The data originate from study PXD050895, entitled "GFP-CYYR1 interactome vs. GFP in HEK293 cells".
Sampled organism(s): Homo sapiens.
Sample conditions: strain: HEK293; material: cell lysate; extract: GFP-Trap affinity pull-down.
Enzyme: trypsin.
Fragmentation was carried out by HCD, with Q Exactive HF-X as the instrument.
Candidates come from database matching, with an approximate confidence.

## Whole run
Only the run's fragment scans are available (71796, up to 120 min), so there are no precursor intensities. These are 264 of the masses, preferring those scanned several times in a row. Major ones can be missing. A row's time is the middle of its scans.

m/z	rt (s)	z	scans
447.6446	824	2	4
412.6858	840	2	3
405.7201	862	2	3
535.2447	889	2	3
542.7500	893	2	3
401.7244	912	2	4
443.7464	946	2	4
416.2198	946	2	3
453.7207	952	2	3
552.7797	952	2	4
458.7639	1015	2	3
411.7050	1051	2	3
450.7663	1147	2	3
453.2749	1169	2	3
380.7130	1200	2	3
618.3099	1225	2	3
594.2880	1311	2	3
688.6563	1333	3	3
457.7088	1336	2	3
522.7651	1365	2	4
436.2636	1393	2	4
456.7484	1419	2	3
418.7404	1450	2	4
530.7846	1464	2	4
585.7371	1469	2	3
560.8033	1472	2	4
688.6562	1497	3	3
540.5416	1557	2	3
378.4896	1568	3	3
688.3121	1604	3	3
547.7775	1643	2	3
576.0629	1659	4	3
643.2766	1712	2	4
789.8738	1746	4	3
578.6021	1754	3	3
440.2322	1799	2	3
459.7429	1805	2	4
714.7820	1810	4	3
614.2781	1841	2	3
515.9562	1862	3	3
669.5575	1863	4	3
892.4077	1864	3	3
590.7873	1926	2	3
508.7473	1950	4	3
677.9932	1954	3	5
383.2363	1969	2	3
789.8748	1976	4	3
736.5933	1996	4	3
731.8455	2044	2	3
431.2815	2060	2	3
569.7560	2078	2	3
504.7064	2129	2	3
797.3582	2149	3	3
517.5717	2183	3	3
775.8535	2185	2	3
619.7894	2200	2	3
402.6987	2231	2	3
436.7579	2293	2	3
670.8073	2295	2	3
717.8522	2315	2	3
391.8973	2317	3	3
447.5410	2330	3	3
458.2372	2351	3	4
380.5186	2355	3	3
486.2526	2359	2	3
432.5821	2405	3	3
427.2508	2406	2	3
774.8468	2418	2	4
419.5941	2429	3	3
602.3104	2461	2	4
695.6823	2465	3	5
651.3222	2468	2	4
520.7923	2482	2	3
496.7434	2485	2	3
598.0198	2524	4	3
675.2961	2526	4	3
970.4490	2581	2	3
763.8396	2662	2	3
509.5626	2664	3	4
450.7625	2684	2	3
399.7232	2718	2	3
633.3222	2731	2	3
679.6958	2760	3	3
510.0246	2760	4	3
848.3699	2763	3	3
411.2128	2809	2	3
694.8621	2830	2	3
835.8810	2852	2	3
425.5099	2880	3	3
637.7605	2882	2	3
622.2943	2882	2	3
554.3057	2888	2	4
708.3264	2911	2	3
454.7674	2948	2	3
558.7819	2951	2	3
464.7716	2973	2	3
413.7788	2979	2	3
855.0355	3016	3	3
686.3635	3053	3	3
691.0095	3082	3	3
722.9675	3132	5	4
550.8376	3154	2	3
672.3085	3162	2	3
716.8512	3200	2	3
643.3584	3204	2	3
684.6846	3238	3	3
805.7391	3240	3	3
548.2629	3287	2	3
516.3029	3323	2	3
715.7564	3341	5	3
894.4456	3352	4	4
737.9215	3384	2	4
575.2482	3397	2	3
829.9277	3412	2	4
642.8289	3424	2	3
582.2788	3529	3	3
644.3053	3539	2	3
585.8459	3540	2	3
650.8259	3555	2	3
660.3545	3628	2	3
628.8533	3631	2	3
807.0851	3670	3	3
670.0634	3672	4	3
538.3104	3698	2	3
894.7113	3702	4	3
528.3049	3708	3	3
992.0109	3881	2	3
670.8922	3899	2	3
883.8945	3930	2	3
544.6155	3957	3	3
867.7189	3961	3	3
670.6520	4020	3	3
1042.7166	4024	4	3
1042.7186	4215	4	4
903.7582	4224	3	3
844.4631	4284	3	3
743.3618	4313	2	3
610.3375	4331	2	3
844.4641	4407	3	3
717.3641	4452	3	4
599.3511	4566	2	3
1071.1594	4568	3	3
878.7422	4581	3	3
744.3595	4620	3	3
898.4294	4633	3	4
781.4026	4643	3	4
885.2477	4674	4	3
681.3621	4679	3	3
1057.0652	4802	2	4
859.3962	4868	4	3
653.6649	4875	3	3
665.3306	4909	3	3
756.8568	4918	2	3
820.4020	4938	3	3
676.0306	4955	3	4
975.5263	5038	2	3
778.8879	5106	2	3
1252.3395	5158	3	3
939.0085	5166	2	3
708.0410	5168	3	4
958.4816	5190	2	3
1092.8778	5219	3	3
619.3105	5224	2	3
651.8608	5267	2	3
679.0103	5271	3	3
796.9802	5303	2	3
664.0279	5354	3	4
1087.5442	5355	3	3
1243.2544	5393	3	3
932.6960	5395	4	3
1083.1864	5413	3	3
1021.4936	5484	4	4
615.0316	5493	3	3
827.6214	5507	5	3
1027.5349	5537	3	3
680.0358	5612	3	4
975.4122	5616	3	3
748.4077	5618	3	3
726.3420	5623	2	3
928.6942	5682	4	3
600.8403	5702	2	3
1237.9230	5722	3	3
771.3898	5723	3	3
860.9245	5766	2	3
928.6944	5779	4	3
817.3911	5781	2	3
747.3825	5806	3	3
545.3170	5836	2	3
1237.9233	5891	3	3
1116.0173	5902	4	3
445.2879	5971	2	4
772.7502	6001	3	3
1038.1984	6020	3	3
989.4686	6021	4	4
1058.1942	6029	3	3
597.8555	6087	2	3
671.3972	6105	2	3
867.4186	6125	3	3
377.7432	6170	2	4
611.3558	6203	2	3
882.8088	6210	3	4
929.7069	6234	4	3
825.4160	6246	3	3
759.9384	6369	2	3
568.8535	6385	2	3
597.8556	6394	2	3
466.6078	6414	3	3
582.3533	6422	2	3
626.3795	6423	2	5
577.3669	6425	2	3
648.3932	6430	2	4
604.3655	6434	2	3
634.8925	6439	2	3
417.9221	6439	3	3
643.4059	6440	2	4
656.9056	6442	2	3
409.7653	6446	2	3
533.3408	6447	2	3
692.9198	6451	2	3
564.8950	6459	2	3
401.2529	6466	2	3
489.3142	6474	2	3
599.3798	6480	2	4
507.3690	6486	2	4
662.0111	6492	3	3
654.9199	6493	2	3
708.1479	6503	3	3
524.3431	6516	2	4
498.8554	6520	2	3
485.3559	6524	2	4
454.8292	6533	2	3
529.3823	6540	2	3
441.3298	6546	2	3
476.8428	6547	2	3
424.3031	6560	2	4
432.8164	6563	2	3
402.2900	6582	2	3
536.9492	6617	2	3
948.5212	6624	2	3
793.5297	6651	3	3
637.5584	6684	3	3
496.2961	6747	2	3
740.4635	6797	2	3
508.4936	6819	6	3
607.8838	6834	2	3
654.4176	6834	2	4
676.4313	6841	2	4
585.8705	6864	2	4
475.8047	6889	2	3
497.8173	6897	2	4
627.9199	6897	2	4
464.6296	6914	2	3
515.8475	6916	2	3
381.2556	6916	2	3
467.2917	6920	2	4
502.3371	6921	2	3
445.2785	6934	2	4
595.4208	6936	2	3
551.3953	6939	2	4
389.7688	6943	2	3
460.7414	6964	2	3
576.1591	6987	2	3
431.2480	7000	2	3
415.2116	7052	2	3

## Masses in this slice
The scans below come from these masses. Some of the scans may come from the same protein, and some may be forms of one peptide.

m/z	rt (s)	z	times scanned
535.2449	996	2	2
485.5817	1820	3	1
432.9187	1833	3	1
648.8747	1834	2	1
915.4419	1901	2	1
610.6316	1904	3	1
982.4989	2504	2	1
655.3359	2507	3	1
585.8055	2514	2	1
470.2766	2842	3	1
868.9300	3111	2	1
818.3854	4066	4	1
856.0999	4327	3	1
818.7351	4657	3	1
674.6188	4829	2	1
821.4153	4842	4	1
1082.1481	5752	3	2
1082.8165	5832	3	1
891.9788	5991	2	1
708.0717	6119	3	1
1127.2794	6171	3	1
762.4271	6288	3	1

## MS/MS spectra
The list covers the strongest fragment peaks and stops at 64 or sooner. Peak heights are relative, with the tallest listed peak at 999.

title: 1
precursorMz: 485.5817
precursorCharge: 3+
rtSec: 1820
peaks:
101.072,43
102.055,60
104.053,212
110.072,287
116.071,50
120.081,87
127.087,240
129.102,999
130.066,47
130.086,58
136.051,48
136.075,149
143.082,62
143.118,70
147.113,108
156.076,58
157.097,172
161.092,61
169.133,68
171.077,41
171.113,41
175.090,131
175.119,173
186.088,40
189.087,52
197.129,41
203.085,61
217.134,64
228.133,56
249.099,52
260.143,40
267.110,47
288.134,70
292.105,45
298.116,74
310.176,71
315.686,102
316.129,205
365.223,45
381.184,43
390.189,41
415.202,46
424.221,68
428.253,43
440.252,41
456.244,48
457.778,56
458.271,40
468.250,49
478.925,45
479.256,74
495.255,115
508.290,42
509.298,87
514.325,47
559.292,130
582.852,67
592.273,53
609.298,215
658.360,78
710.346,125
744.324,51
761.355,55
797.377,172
Fragment matches:
| m/z | ion |
|---|---|
| 147.113 | y1 |
| 310.176 | y2 |
| 424.221 | y3 |
| 495.255 | y4 |
| 609.298 | y5 |
| 710.346 | y6 |
| 797.377 | y7 |
| 260.143 | b2 |
| 559.292 | b5 |
| 658.360 | b6 |
| 129.102 | y1-18 |
| 130.086 | y1-17 |
| 592.273 | y5-17 |
| 390.189 | y7-18(2+) |
| 186.088 | b3-18(2+) |
| 428.253 | int. KELG |
| 102.055 | immonium E |
| 104.053 | immonium M |
| 136.075 | immonium Y |
Matches:
1. MKELGVSTNANYK [99%]
Protein: Ubiquitin-like domain-containing CTD phosphatase 1 (UBLCP1, Q8WVY7)

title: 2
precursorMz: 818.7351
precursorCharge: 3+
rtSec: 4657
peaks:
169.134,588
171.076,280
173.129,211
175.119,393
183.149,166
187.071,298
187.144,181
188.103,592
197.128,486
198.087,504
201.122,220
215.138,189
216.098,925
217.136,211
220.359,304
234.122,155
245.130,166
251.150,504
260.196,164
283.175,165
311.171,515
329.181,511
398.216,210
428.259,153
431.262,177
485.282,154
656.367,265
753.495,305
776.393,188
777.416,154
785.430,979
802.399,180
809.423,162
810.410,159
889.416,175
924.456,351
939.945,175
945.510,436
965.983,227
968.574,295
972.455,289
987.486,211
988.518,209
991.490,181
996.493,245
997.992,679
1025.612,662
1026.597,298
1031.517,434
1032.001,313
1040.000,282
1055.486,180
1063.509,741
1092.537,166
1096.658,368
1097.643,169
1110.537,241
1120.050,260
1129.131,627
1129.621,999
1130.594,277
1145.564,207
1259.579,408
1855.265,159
Fragment matches:
| m/z | ion |
|---|---|
| 260.196 | y2 |
| 431.262 | y4 |
| 656.367 | y6 |
| 809.423 | y14(2+) |
| 924.456 | y16(2+) |
| 997.992 | y17(2+) |
| 1063.509 | y18(2+) |
| 1120.050 | y19(2+) |
| 216.098 | b2 |
| 329.181 | b3 |
| 1031.517 | y18-64(2+) |
| 198.087 | b2-18 |
| 311.171 | b3-18 |
| 1259.579 | b11-18 |
| 188.103 | a2 |
Matches:
1. NTIMFDDIGRNFLM[Oxidation]NPQNGLK [90%]
Protein: Ubiquitin-like domain-containing CTD phosphatase 1 (UBLCP1, Q8WVY7)

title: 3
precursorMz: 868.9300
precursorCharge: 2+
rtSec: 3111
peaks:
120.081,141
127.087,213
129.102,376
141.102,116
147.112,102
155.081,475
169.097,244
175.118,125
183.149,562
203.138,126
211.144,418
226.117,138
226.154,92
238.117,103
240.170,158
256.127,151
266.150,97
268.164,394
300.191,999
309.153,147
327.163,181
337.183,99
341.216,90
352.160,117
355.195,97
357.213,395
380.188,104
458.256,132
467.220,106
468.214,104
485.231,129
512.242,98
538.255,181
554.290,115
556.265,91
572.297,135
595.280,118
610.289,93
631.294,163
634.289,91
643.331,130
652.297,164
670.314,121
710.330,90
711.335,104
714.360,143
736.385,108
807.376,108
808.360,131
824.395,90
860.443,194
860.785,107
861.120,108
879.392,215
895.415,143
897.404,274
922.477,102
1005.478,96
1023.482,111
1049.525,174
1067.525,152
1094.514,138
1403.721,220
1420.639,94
Fragment matches:
| m/z | ion |
|---|---|
| 203.138 | y2 |
| 300.191 | y3 |
| 357.213 | y4 |
| 458.256 | y5 |
| 572.297 | y7 |
| 643.331 | y8 |
| 714.360 | y9 |
| 1067.525 | y14 |
| 256.127 | b3 |
| 327.163 | b4 |
| 485.231 | b6 |
| 556.265 | b7 |
| 670.314 | b9 |
| 824.395 | b11 |
| 895.415 | b12 |
| 1023.482 | b14 |
| 1094.514 | b15 |
| 554.290 | y7-18 |
| 1049.525 | y14-18 |
| 238.117 | b3-18 |
| 309.153 | b4-18 |
| 467.220 | b6-18 |
| 538.255 | b7-18 |
| 595.280 | b8-18 |
| 652.297 | b9-18 |
| 1005.478 | b14-18 |
| 226.117 | int. PAG |
| 268.164 | int. GPL |
Matches:
1. ASPAGTAGGPGAGAAAGGTGPLA [99%]
Protein: Transcription initiation factor TFIID subunit 10 (TAF10, Q12962)

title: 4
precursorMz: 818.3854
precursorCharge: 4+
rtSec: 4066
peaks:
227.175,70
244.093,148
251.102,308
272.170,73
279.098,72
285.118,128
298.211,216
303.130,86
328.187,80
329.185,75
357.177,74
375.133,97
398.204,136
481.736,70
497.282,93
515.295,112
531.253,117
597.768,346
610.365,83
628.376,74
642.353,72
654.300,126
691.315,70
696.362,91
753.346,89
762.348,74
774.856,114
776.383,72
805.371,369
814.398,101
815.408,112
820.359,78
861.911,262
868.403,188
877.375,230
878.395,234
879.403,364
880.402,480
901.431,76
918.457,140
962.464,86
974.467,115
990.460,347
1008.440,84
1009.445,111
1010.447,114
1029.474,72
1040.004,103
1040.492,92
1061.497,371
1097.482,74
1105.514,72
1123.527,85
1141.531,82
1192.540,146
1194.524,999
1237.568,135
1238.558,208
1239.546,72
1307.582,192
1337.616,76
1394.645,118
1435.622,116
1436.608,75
Fragment matches:
| m/z | ion |
|---|---|
| 696.362 | y5 |
| 868.403 | y7 |
| 1097.482 | y9 |
| 1194.524 | y10 |
| 597.768 | y10(2+) |
| 1394.645 | y12 |
| 805.371 | y14(2+) |
| 861.911 | y15(2+) |
| 918.457 | y16(2+) |
| 1040.004 | y18(2+) |
| 1105.514 | y19(2+) |
| 279.098 | b2 |
| 691.315 | b5 |
| 820.359 | b6 |
| 877.375 | b7 |
| 990.460 | b8 |
| 1061.497 | b9 |
| 531.253 | b9(2+) |
| 1192.540 | b10 |
| 1307.582 | b11 |
| 1435.622 | b12 |
| 774.856 | b13(2+) |
| 753.346 | y13-17(2+) |
| 251.102 | a2 |
| 962.464 | a8 |
| 227.175 | int. LL |
| 244.093 | int. DQ |
| 285.118 | int. SQS-18 |
| 303.130 | int. SQS |
| 357.177 | int. DQL |
| 375.133 | int. MDQ |
Matches:
1. DYQQREGIAMDQLLSQSLPNDGDEKYEK [99%]
Protein: Programmed cell death protein 2-like (PDCD2L, Q9BRP1)

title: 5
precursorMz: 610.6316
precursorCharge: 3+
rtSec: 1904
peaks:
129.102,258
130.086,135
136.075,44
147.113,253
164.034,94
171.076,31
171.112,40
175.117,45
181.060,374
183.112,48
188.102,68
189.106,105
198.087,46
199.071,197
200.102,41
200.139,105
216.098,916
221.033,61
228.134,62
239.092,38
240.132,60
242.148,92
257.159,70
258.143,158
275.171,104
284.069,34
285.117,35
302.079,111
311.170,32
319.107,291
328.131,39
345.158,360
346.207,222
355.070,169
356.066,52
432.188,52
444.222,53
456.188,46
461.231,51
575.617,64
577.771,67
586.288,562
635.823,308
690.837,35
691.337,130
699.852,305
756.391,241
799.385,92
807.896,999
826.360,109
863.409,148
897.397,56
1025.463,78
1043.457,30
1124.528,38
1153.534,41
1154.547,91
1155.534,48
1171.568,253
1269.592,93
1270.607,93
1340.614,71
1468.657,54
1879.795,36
Fragment matches:
| m/z | ion |
|---|---|
| 147.113 | y1 |
| 275.171 | y2 |
| 346.207 | y3 |
| 461.231 | y4 |
| 1171.568 | y10 |
| 586.288 | y10(2+) |
| 635.823 | y11(2+) |
| 699.852 | y12(2+) |
| 756.391 | y13(2+) |
| 807.896 | y14(2+) |
| 216.098 | b2 |
| 319.107 | b3 |
| 432.188 | b4 |
| 129.102 | y1-18 |
| 130.086 | y1-17 |
| 257.159 | y2-18 |
| 258.143 | y2-17 |
| 1154.547 | y10-17 |
| 577.771 | y10-17(2+) |
| 691.337 | y12-17(2+) |
| 799.385 | y14-17(2+) |
| 863.409 | y15-17(2+) |
| 198.087 | b2-18 |
| 199.071 | b2-17 |
| 302.079 | b3-17 |
| 1153.534 | b10-17 |
| 188.102 | a2 |
| 200.102 | int. AQ |
| 200.139 | int. QV-28 |
| 228.134 | int. QV |
| 242.148 | int. LQ |
| 345.158 | int. QCL |
Matches:
1. SQCLQVPEREAQDAQK [99%]
Protein: Programmed cell death protein 2-like (PDCD2L, Q9BRP1)

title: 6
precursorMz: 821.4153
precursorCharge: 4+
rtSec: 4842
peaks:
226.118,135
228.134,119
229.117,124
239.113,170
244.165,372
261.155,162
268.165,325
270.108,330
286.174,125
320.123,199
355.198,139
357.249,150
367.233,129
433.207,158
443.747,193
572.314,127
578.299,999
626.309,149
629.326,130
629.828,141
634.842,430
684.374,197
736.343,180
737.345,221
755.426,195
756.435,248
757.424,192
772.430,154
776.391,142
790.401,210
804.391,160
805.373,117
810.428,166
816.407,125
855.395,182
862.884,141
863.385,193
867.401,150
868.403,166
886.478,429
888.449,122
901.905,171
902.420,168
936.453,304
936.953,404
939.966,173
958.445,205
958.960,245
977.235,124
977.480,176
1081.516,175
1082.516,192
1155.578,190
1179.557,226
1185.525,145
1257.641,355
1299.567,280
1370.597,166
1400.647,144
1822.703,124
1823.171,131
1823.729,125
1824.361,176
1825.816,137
Fragment matches:
| m/z | ion |
|---|---|
| 261.155 | y2 |
| 855.395 | y7 |
| 1082.516 | y9 |
| 1185.525 | y10 |
| 1299.567 | y11 |
| 1370.597 | y12 |
| 901.905 | y16(2+) |
| 958.445 | y17(2+) |
| 239.113 | b2 |
| 886.478 | b8 |
| 443.747 | b8(2+) |
| 1155.578 | b11 |
| 578.299 | b11(2+) |
| 634.842 | b12(2+) |
| 684.374 | b13(2+) |
| 270.108 | int. PGD |
| 320.123 | int. GFD |
| 433.207 | int. LGFD |
Matches:
1. THLGHLLNPGDLVLGFDLANCNLNDEHVNK [90%]
Protein: 60S ribosomal export protein NMD3 (NMD3, Q96D46)

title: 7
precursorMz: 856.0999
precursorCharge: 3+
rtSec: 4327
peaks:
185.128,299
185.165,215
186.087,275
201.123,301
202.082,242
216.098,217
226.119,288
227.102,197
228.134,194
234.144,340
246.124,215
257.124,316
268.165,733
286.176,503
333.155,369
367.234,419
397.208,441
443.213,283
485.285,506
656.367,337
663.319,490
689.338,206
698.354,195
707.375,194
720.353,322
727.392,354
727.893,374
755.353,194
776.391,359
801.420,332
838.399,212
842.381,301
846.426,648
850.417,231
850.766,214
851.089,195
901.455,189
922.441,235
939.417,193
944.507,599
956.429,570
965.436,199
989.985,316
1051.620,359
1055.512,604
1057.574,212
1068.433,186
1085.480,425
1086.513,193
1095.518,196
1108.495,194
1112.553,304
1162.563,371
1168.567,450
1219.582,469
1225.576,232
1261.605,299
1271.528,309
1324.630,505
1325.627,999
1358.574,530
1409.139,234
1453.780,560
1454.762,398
Fragment matches:
| m/z | ion |
|---|---|
| 656.367 | y6 |
| 901.455 | y8 |
| 801.420 | y14(2+) |
| 989.985 | y17(2+) |
| 1055.512 | y18(2+) |
| 1162.563 | y20(2+) |
| 1219.582 | y21(2+) |
| 850.417 | b7 |
| 965.436 | b8 |
| 226.119 | b2-17 |
Matches:
1. KNTIMFDDIGRNFLMNPQNGLK [90%]
Protein: Ubiquitin-like domain-containing CTD phosphatase 1 (UBLCP1, Q8WVY7)

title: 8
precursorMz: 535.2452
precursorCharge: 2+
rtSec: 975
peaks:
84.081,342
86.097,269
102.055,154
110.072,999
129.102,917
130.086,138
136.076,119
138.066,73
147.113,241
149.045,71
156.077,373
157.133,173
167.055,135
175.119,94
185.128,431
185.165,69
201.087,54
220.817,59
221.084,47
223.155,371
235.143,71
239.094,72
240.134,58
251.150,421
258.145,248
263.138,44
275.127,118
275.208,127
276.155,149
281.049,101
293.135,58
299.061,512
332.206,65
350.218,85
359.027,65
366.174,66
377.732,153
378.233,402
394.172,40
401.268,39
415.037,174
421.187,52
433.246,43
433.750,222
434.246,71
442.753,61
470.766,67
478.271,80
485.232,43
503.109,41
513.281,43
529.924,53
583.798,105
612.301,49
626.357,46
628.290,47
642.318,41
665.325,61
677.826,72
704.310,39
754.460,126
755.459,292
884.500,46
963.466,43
Fragment matches: none made
Matches: no reliable match

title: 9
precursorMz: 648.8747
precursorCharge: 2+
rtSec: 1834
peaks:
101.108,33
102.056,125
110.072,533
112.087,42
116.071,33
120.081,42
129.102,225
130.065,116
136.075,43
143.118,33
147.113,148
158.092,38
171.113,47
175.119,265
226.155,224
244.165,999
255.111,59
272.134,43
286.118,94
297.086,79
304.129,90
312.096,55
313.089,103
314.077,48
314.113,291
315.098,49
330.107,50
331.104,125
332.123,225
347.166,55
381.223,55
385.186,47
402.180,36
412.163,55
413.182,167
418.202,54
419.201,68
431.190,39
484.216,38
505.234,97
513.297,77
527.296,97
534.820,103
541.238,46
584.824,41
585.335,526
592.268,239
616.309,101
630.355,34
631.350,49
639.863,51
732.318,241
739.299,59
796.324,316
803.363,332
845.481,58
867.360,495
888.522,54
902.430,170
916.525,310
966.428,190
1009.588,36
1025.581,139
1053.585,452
Fragment matches:
| m/z | ion |
|---|---|
| 147.113 | y1 |
| 244.165 | y2 |
| 381.223 | y3 |
| 534.820 | y9(2+) |
| 845.481 | b7 |
| 916.525 | b8 |
| 1053.585 | b9 |
| 527.296 | b9(2+) |
| 129.102 | y1-18 |
| 226.155 | y2-18 |
| 639.863 | prec-18(2+) |
| 101.108 | immonium K |
| 110.072 | immonium H |
| 112.087 | immonium R-17 |
| 136.075 | immonium Y |
Matches:
1. LDRLAYIAHPK [99%]
Protein: Large ribosomal subunit protein eL29 (RPL29, P47914)

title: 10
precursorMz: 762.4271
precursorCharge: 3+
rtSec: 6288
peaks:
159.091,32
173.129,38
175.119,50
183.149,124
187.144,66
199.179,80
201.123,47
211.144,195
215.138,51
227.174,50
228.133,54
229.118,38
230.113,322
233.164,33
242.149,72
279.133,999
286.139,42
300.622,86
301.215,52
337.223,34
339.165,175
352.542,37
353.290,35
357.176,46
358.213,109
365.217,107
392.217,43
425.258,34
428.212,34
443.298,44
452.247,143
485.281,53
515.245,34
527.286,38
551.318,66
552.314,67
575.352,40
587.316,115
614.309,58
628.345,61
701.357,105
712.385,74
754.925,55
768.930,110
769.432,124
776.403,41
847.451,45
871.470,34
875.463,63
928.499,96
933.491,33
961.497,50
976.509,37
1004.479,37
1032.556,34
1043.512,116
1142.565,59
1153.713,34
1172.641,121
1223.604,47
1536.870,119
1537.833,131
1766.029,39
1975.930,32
Fragment matches:
| m/z | ion |
|---|---|
| 279.133 | y2 |
| 392.217 | y3 |
| 242.149 | b2 |
| 357.176 | b3 |
| 428.212 | b4 |
| 527.286 | b5 |
| 976.509 | b10 |
| 1172.641 | b12 |
| 712.385 | b15(2+) |
| 768.930 | b16(2+) |
| 339.165 | b3-18 |
| 286.139 | int. DAV |
| 358.213 | int. PLF |
| 365.217 | int. PPGL |
| 575.352 | int. PPGLPL |
| 769.432 | b16(2+) iso1 |
Matches:
1. LQDAVLGAAHPVPPGLPLFLPY [90%]
Protein: Programmed cell death protein 2-like (PDCD2L, Q9BRP1)

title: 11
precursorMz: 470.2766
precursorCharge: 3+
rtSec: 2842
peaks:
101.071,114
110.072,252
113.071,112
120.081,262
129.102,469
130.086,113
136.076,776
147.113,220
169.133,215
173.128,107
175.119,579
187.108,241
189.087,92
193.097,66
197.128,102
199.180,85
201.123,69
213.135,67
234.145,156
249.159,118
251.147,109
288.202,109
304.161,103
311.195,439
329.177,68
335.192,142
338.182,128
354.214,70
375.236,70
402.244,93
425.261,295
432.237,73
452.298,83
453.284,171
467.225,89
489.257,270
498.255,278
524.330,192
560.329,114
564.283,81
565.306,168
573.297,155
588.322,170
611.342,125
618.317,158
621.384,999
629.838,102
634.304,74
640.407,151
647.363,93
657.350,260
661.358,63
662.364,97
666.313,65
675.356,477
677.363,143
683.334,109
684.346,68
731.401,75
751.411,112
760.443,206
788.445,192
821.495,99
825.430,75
Fragment matches:
| m/z | ion |
|---|---|
| 175.119 | y1 |
| 288.202 | y2 |
| 425.261 | y3 |
| 213.135 | y3(2+) |
| 524.330 | y4 |
| 621.384 | y5 |
| 311.195 | y5(2+) |
| 821.495 | y7 |
| 432.237 | b3 |
| 489.257 | b4 |
| 588.322 | b5 |
| 675.356 | b6 |
| 338.182 | b6(2+) |
| 788.445 | b7 |
| 402.244 | y7-18(2+) |
| 657.350 | b6-18 |
| 329.177 | b6-18(2+) |
| 560.329 | a5 |
| 647.363 | a6 |
| 760.443 | a7 |
| 169.133 | int. PV-28 |
| 173.128 | int. SL-28 |
| 187.108 | int. VS |
| 197.128 | int. PV |
| 201.123 | int. SL |
| 101.071 | immonium Q |
| 110.072 | immonium H |
| 120.081 | immonium F |
Matches:
1. RFQGVSLPVHLR [99%]
Protein: Large ribosomal subunit protein mL39 (MRPL39, Q9NYK5)
Probably co-isolated: DVKPENLLYTSK (3+, m/z 469.59): y1 147.113, y2 234.145, y3 335.192, y4 498.255, y5 611.342, b6 683.334

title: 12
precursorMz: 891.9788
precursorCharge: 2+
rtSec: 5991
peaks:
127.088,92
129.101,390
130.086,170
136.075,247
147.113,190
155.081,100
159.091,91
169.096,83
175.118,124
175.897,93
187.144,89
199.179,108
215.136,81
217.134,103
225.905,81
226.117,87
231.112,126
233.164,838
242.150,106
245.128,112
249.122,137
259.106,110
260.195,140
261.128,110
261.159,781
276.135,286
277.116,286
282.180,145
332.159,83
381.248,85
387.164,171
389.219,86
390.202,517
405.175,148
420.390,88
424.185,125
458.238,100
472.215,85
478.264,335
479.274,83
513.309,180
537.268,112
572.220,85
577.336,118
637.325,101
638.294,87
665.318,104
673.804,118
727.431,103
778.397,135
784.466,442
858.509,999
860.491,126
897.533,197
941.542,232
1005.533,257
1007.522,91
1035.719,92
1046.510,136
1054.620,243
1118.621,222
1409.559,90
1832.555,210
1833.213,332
Fragment matches:
| m/z | ion |
|---|---|
| 147.113 | y1 |
| 260.195 | y2 |
| 478.264 | y4 |
| 577.336 | y5 |
| 858.509 | y8 |
| 1005.533 | y9 |
| 1118.621 | y10 |
| 261.159 | b2 |
| 390.202 | b3 |
| 537.268 | b4 |
| 665.318 | b5 |
| 778.397 | b6 |
| 129.101 | y1-18 |
| 130.086 | y1-17 |
| 941.542 | y9-64 |
| 1054.620 | y10-64 |
| 233.164 | a2 |
| 282.180 | int. PAL |
| 381.248 | int. PALV |
| 387.164 | int. EFQ-18 |
| 389.219 | int. FQL |
| 405.175 | int. EFQ |
| 424.185 | int. FEF |
Matches:
1. IFEFQLM[Oxidation]PALVSMLK [99%]
Protein: Programmed cell death protein 2-like (PDCD2L, Q9BRP1)

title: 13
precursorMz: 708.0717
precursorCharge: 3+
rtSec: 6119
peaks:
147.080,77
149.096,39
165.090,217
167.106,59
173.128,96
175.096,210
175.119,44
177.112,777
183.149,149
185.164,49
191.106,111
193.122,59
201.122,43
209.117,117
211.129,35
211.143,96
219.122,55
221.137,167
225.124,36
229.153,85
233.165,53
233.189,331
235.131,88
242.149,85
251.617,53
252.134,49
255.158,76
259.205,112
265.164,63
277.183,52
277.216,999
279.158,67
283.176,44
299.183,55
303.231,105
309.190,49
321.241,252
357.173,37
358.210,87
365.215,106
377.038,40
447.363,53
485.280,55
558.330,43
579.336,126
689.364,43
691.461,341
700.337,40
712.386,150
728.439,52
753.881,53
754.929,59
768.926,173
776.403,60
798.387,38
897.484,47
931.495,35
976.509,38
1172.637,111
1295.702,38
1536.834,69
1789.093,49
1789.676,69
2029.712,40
Against scan 10, this peptide measures about 163.07 Da lighter. Recurring here: that scan's b2, b3, b10, b12, b15(2+) and b16(2+). Moved by the same mass: that scan's y3 to 229.153 (y2 here).
Fragment matches:
| m/z | ion |
|---|---|
| 229.153 | y2 |
| 242.149 | b2 |
| 357.173 | b3 |
| 976.509 | b10 |
| 1172.637 | b12 |
| 712.386 | b15(2+) |
| 1536.834 | b16 |
| 768.926 | b16(2+) |
| 211.143 | y2-18 |
| 358.210 | y3-18 |
| 225.124 | b2-17 |
Matches:
1. LQDAVLGAAHPVPPGLPLFLP [90%]
Protein: Programmed cell death protein 2-like (PDCD2L, Q9BRP1)

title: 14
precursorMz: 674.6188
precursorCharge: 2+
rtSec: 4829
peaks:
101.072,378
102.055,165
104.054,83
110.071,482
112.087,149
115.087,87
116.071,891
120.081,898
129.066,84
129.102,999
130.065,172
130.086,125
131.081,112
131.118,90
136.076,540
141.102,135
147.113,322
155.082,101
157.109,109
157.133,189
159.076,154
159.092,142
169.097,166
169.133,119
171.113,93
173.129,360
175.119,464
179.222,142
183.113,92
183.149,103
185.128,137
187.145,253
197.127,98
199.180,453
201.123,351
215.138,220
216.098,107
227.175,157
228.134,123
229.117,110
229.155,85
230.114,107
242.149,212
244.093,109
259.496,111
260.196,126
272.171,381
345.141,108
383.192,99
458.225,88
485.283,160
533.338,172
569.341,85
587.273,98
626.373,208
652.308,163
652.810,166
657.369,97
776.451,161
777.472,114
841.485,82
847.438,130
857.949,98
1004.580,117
Fragment matches: none made
Matches: not identified

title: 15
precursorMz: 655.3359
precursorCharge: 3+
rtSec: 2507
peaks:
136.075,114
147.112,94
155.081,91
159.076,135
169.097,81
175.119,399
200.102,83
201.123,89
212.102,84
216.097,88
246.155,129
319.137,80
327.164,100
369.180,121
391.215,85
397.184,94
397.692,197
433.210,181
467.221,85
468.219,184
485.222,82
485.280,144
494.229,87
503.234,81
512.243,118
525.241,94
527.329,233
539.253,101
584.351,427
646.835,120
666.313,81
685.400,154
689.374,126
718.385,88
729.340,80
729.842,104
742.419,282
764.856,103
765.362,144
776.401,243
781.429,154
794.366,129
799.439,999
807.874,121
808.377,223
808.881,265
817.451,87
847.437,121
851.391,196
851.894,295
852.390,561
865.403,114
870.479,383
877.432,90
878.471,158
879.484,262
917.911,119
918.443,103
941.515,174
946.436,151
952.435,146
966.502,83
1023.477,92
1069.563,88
Compared with scan 3, this peptide measures about 227.14 Da heavier. The peaks in common include scan 3's b4 and b14. Moved by the same mass: scan 3's y3 to 527.329 (y5 here), y4 to 584.351 (y6 here), y5 to 685.400 (y7 here), y7 to 799.439 (y9 here), y8 to 870.479 (y10 here).
Fragment matches:
| m/z | ion |
|---|---|
| 175.119 | y1 |
| 246.155 | y2 |
| 527.329 | y5 |
| 584.351 | y6 |
| 685.400 | y7 |
| 742.419 | y8 |
| 799.439 | y9 |
| 870.479 | y10 |
| 941.515 | y11 |
| 1069.563 | y13 |
| 159.076 | b2 |
| 327.164 | b4 |
| 952.435 | b13 |
| 1023.477 | b14 |
| 781.429 | y9-18 |
| 391.215 | y9-18(2+) |
| 467.221 | b6-18 |
| 200.102 | int. AGA |
| 212.102 | int. GGP |
| 216.097 | int. GGT |
Matches:
1. ASPAGTAGGPGAGAAAGGTGPLAAR [99%]
Protein: Transcription initiation factor TFIID subunit 10 (TAF10, Q12962)

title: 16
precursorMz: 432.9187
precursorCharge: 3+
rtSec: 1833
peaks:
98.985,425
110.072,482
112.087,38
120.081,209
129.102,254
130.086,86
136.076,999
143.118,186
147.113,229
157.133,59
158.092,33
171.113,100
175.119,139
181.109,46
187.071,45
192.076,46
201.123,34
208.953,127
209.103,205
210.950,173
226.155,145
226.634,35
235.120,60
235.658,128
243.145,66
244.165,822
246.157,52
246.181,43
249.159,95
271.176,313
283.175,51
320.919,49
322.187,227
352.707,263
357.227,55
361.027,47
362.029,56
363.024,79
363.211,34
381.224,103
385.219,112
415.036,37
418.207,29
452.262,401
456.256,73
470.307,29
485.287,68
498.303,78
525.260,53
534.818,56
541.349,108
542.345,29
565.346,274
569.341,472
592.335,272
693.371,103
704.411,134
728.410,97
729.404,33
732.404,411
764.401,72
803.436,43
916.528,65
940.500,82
The same neutral mass as scan 9, at another charge and at about the same time. The peaks in common include that scan's b8, y1, y2, y3 and y9(2+).
Fragment matches:
| m/z | ion |
|---|---|
| 147.113 | y1 |
| 244.165 | y2 |
| 381.224 | y3 |
| 452.262 | y4 |
| 226.634 | y4(2+) |
| 565.346 | y5 |
| 283.175 | y5(2+) |
| 728.410 | y6 |
| 534.818 | y9(2+) |
| 592.335 | y10(2+) |
| 385.219 | b3 |
| 498.303 | b4 |
| 569.341 | b5 |
| 732.404 | b6 |
| 916.528 | b8 |
| 129.102 | y1-18 |
| 130.086 | y1-17 |
| 226.155 | y2-18 |
| 201.123 | a2 |
| 357.227 | a3 |
| 470.307 | a4 |
| 541.349 | a5 |
| 704.411 | a6 |
| 181.109 | int. AH-28 |
| 209.103 | int. AH |
| 235.120 | int. HP |
| 322.187 | int. IAH |
| 456.256 | int. DRLA |
| 110.072 | immonium H |
| 112.087 | immonium R-17 |
| 136.076 | immonium Y |
Matches:
1. LDRLAYIAHPK [99%]
Protein: Large ribosomal subunit protein eL29 (RPL29, P47914)

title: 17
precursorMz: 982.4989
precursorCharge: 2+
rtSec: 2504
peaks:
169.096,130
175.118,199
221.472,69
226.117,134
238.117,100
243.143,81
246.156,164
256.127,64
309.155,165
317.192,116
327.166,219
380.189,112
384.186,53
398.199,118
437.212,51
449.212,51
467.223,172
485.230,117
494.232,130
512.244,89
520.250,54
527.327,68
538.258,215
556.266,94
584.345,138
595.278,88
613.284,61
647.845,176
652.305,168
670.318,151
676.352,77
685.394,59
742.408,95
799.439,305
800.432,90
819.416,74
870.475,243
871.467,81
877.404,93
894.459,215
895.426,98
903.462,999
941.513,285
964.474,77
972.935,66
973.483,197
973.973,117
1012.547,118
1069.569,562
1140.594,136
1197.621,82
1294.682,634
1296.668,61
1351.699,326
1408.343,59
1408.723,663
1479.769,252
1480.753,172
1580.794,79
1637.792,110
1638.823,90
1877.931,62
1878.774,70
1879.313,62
The same neutral mass as scan 15, at another charge and at about the same time. The peaks in common include that scan's y5, y6, y7, y8, y9, y10, y11 and y13.
Fragment matches:
| m/z | ion |
|---|---|
| 175.118 | y1 |
| 246.156 | y2 |
| 317.192 | y3 |
| 527.327 | y5 |
| 584.345 | y6 |
| 685.394 | y7 |
| 742.408 | y8 |
| 799.439 | y9 |
| 870.475 | y10 |
| 941.513 | y11 |
| 1012.547 | y12 |
| 1069.569 | y13 |
| 1140.594 | y14 |
| 1197.621 | y15 |
| 1294.682 | y16 |
| 647.845 | y16(2+) |
| 1351.699 | y17 |
| 676.352 | y17(2+) |
| 1408.723 | y18 |
| 1479.769 | y19 |
| 1580.794 | y20 |
| 819.416 | y21(2+) |
| 903.462 | y23(2+) |
| 256.127 | b3 |
| 327.166 | b4 |
| 384.186 | b5 |
| 485.230 | b6 |
| 556.266 | b7 |
| 613.284 | b8 |
| 670.318 | b9 |
| 895.426 | b12 |
| 894.459 | y23-18(2+) |
| 238.117 | b3-18 |
| 309.155 | b4-18 |
| 467.223 | b6-18 |
| 538.258 | b7-18 |
| 595.278 | b8-18 |
| 652.305 | b9-18 |
| 877.404 | b12-18 |
| 973.483 | prec-18(2+) |
| 973.973 | prec-17(2+) |
| 169.096 | int. PA |
| 226.117 | int. PAG |
| 398.199 | int. PAGTA |
Matches:
1. ASPAGTAGGPGAGAAAGGTGPLAAR [99%]
Protein: Transcription initiation factor TFIID subunit 10 (TAF10, Q12962)

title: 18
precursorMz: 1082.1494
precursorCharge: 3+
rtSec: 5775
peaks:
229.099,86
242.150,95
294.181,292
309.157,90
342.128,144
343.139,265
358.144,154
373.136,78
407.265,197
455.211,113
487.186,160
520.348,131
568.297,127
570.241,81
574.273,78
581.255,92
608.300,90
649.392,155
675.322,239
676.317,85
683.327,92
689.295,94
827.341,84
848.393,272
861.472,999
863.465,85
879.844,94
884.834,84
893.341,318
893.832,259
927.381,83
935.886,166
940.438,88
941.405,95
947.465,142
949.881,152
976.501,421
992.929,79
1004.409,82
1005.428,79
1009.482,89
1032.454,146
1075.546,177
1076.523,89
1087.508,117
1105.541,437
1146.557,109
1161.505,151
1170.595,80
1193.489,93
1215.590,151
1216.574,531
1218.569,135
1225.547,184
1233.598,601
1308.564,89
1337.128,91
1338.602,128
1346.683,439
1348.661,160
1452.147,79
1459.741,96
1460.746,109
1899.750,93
Fragment matches:
| m/z | ion |
|---|---|
| 294.181 | y2 |
| 407.265 | y3 |
| 520.348 | y4 |
| 649.392 | y5 |
| 861.472 | y7 |
| 976.501 | y8 |
| 1105.541 | y9 |
| 1233.598 | y10 |
| 1346.683 | y11 |
| 893.341 | b15(2+) |
| 949.881 | b16(2+) |
| 1215.590 | y10-18 |
| 1216.574 | y10-17 |
| 608.300 | y10-18(2+) |
| 884.834 | b15-17(2+) |
| 242.150 | int. IQ |
| 309.157 | int. PPN |
| 342.128 | int. EDP |
| 373.136 | int. QED |
| 455.211 | int. PDEL |
| 568.297 | int. PDELL |
| 574.273 | int. PPNHQ |
| 675.322 | int. PPNHQT |
Matches:
1. S[Dehydrated]CWPPNHQTPM[Oxidation]EEFCIIQEDPDELLFK [10%]
2. SCWPPNHQTPM[Oxidation]E[Dehydrated]EFCIIQEDPDELLFK [10%]
3. SCWPPNHQTPM[Oxidation]EE[Dehydrated]FCIIQEDPDELLFK [10%]
4. SCWPPNHQT[Dehydrated]PM[Oxidation]EEFCIIQEDPDELLFK [10%]
Protein: Programmed cell death protein 2-like (PDCD2L, Q9BRP1), if the peptide is right

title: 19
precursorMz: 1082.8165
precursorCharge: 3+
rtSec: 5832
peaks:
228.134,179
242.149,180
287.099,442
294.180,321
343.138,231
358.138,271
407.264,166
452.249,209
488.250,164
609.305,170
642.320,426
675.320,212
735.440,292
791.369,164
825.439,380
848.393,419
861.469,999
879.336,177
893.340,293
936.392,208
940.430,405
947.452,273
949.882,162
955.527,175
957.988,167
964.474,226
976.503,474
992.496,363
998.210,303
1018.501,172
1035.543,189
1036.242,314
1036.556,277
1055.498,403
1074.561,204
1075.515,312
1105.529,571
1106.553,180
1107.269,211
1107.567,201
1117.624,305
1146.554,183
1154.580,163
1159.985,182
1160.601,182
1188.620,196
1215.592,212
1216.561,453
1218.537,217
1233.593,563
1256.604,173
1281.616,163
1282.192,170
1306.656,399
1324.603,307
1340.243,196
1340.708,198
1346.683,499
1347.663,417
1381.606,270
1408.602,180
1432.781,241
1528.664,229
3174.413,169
Fragment matches:
| m/z | ion |
|---|---|
| 294.180 | y2 |
| 407.264 | y3 |
| 861.469 | y7 |
| 976.503 | y8 |
| 1105.529 | y9 |
| 1233.593 | y10 |
| 1346.683 | y11 |
| 1281.616 | y21(2+) |
| 1408.602 | b12 |
| 1215.592 | y10-18 |
| 1216.561 | y10-17 |
| 675.320 | int. PPNHQT |
Matches:
1. SCWPPNHQTPMEEFCIIQEDPDELLFK [90%]
Protein: Programmed cell death protein 2-like (PDCD2L, Q9BRP1)

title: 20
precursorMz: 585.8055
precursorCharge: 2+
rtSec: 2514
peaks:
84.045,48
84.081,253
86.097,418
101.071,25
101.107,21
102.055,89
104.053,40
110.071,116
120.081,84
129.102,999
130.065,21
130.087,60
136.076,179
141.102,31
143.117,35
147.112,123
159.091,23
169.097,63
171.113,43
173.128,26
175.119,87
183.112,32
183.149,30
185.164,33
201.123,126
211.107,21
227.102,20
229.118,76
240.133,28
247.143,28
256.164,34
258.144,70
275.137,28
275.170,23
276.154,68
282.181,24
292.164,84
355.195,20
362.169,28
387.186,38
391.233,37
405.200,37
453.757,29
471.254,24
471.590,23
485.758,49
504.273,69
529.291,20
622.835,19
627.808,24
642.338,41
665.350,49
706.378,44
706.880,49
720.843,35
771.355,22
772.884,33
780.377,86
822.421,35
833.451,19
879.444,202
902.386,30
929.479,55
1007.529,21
Fragment matches:
| m/z | ion |
|---|---|
| 147.112 | y1 |
| 276.154 | y2 |
| 405.200 | y3 |
| 665.350 | y5 |
| 780.377 | y6 |
| 879.444 | y7 |
| 1007.529 | y8 |
| 504.273 | y8(2+) |
| 292.164 | b2 |
| 391.233 | b3 |
| 129.102 | y1-18 |
| 130.087 | y1-17 |
| 258.144 | y2-18 |
| 387.186 | y3-18 |
| 275.137 | b2-17 |
| 362.169 | int. VDF |
| 84.045 | immonium E-18 |
| 84.081 | immonium K-17 |
| 86.097 | immonium L/I |
| 101.107 | immonium K |
| 102.055 | immonium E |
| 120.081 | immonium F |
| 136.076 | immonium Y |
Matches:
1. YKVDFIEEK [99%]
Protein: Large ribosomal subunit protein mL39 (MRPL39, Q9NYK5)

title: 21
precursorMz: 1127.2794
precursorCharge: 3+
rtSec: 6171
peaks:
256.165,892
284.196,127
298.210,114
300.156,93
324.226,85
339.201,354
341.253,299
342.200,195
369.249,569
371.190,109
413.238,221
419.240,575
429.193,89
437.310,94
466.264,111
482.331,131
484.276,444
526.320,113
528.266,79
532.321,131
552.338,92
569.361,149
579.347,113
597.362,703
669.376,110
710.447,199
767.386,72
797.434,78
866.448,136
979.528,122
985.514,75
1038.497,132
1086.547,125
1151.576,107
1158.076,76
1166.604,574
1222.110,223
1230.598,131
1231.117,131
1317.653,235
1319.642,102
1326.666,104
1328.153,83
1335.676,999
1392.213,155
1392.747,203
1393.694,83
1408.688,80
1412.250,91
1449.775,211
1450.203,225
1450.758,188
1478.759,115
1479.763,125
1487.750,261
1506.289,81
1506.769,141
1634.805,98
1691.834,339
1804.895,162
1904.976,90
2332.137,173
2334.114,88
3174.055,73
Fragment matches:
| m/z | ion |
|---|---|
| 419.240 | y3 |
| 532.321 | y4 |
| 669.376 | y5 |
| 797.434 | y6 |
| 985.514 | y8 |
| 1086.547 | y9 |
| 1317.653 | y12 |
| 1487.750 | y14 |
| 1634.805 | y15 |
| 1691.834 | y16 |
| 1804.895 | y17 |
| 2332.137 | y22 |
| 1166.604 | y22(2+) |
| 1335.676 | y25(2+) |
| 1392.213 | y26(2+) |
| 1449.775 | y27(2+) |
| 1506.289 | y28(2+) |
| 256.165 | b3 |
| 369.249 | b4 |
| 482.331 | b5 |
| 597.362 | b6 |
| 710.447 | b7 |
| 1158.076 | y22-17(2+) |
| 1222.110 | y23-17(2+) |
| 1326.666 | y25-18(2+) |
| 579.347 | b6-18 |
| 341.253 | a4 |
| 569.361 | a6 |
| 298.210 | int. ALL |
| 300.156 | int. PTT |
| 324.226 | int. LPI |
| 339.201 | int. PIQ |
| 342.200 | int. LLD |
| 413.238 | int. ALLD |
| 429.193 | int. PTTE |
| 528.266 | int. PTTEV |
Matches:
1. IAALLDLPIQPTTEVLGFGLGSSTSTQHLPFR [90%]
Protein: Protein CLEC16A (CLEC16A, Q2KHT3)

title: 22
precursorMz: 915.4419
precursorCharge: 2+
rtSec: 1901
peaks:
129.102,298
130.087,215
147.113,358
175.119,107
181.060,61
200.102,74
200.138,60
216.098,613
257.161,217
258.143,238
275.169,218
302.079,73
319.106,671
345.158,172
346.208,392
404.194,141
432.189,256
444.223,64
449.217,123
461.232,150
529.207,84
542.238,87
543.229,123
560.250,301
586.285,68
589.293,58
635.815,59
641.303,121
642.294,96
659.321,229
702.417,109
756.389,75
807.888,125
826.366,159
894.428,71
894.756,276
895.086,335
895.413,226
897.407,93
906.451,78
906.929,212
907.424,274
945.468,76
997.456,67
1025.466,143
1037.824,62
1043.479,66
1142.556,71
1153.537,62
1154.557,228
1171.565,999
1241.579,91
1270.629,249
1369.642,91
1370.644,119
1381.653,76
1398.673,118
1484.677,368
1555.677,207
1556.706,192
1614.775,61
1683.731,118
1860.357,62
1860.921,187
The same neutral mass as scan 5, in a different charge state and at about the same time. Shared peaks include scan 5's y2, y3, y4, y10, y10(2+), y11(2+), y13(2+) and y14(2+).
Fragment matches:
| m/z | ion |
|---|---|
| 147.113 | y1 |
| 275.169 | y2 |
| 346.208 | y3 |
| 461.232 | y4 |
| 589.293 | y5 |
| 945.468 | y8 |
| 1171.565 | y10 |
| 586.285 | y10(2+) |
| 1270.629 | y11 |
| 635.815 | y11(2+) |
| 1398.673 | y12 |
| 756.389 | y13(2+) |
| 1614.775 | y14 |
| 807.888 | y14(2+) |
| 216.098 | b2 |
| 319.106 | b3 |
| 432.189 | b4 |
| 560.250 | b5 |
| 659.321 | b6 |
| 1241.579 | b11 |
| 1369.642 | b12 |
| 1484.677 | b13 |
| 1555.677 | b14 |
| 1683.731 | b15 |
| 129.102 | y1-18 |
| 130.087 | y1-17 |
| 257.161 | y2-18 |
| 258.143 | y2-17 |
| 1154.557 | y10-17 |
| 1381.653 | y12-17 |
| 302.079 | b3-17 |
| 542.238 | b5-18 |
| 543.229 | b5-17 |
| 641.303 | b6-18 |
| 642.294 | b6-17 |
| 1153.537 | b10-17 |
| 404.194 | a4 |
| 906.451 | prec-18(2+) |
| 906.929 | prec-17(2+) |
| 200.102 | int. AQ |
| 345.158 | int. QCL |
| 444.223 | int. CLQV |
| 907.424 | prec-17(2+) iso1 |
| 1370.644 | b12 iso1 |
Matches:
1. SQCLQVPEREAQDAQK [99%]
Protein: Programmed cell death protein 2-like (PDCD2L, Q9BRP1)

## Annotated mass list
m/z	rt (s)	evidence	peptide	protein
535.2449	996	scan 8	not assigned	-
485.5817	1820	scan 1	MKELGVSTNANYK	UBLCP1
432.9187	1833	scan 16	LDRLAYIAHPK	RPL29
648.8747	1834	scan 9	LDRLAYIAHPK	RPL29
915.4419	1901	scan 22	SQCLQVPEREAQDAQK	PDCD2L
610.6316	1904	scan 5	SQCLQVPEREAQDAQK	PDCD2L
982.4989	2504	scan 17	ASPAGTAGGPGAGAAAGGTGPLAAR	TAF10
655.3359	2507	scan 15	ASPAGTAGGPGAGAAAGGTGPLAAR	TAF10
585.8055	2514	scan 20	YKVDFIEEK	MRPL39
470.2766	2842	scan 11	RFQGVSLPVHLR	MRPL39
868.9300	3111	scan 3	ASPAGTAGGPGAGAAAGGTGPLA	TAF10
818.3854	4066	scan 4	DYQQREGIAMDQLLSQSLPNDGDEKYEK	PDCD2L
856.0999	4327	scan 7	KNTIMFDDIGRNFLMNPQNGLK	UBLCP1
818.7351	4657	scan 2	NTIMFDDIGRNFLM[Oxidation]NPQNGLK	UBLCP1
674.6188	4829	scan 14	not assigned	-
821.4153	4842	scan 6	THLGHLLNPGDLVLGFDLANCNLNDEHVNK	NMD3
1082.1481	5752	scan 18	S[Dehydrated]CWPPNHQTPM[Oxidation]EEFCIIQEDPDELLFK (only a guess)	PDCD2L, if the peptide is right
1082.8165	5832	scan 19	SCWPPNHQTPMEEFCIIQEDPDELLFK	PDCD2L
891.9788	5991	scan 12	IFEFQLM[Oxidation]PALVSMLK	PDCD2L
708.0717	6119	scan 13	LQDAVLGAAHPVPPGLPLFLP	PDCD2L
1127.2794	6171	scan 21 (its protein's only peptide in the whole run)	IAALLDLPIQPTTEVLGFGLGSSTSTQHLPFR	CLEC16A (rests on one peptide)
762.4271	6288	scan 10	LQDAVLGAAHPVPPGLPLFLPY	PDCD2L

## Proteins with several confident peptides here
- Scans 1, 2 and 7: 3 peptides of Ubiquitin-like domain-containing CTD phosphatase 1 (UBLCP1, Q8WVY7). These scans cover residues 194-206 and 246-267 of its 318 residues.
- Scans 3, 15 and 17: 2 peptides of Transcription initiation factor TFIID subunit 10 (TAF10, Q12962). These scans cover residues 43-67 of its 218 residues.
- Scans 4, 5, 10, 12, 13, 19 and 22: 6 peptides of Programmed cell death protein 2-like (PDCD2L, Q9BRP1). These scans cover residues 98-113, 167-188, 213-240, 297-311 and 332-358 of its 358 residues. Scan 18 may belong here too.
- Scans 11 and 20: 2 peptides of Large ribosomal subunit protein mL39 (MRPL39, Q9NYK5). These scans cover residues 235-243 and 296-307 of its 338 residues.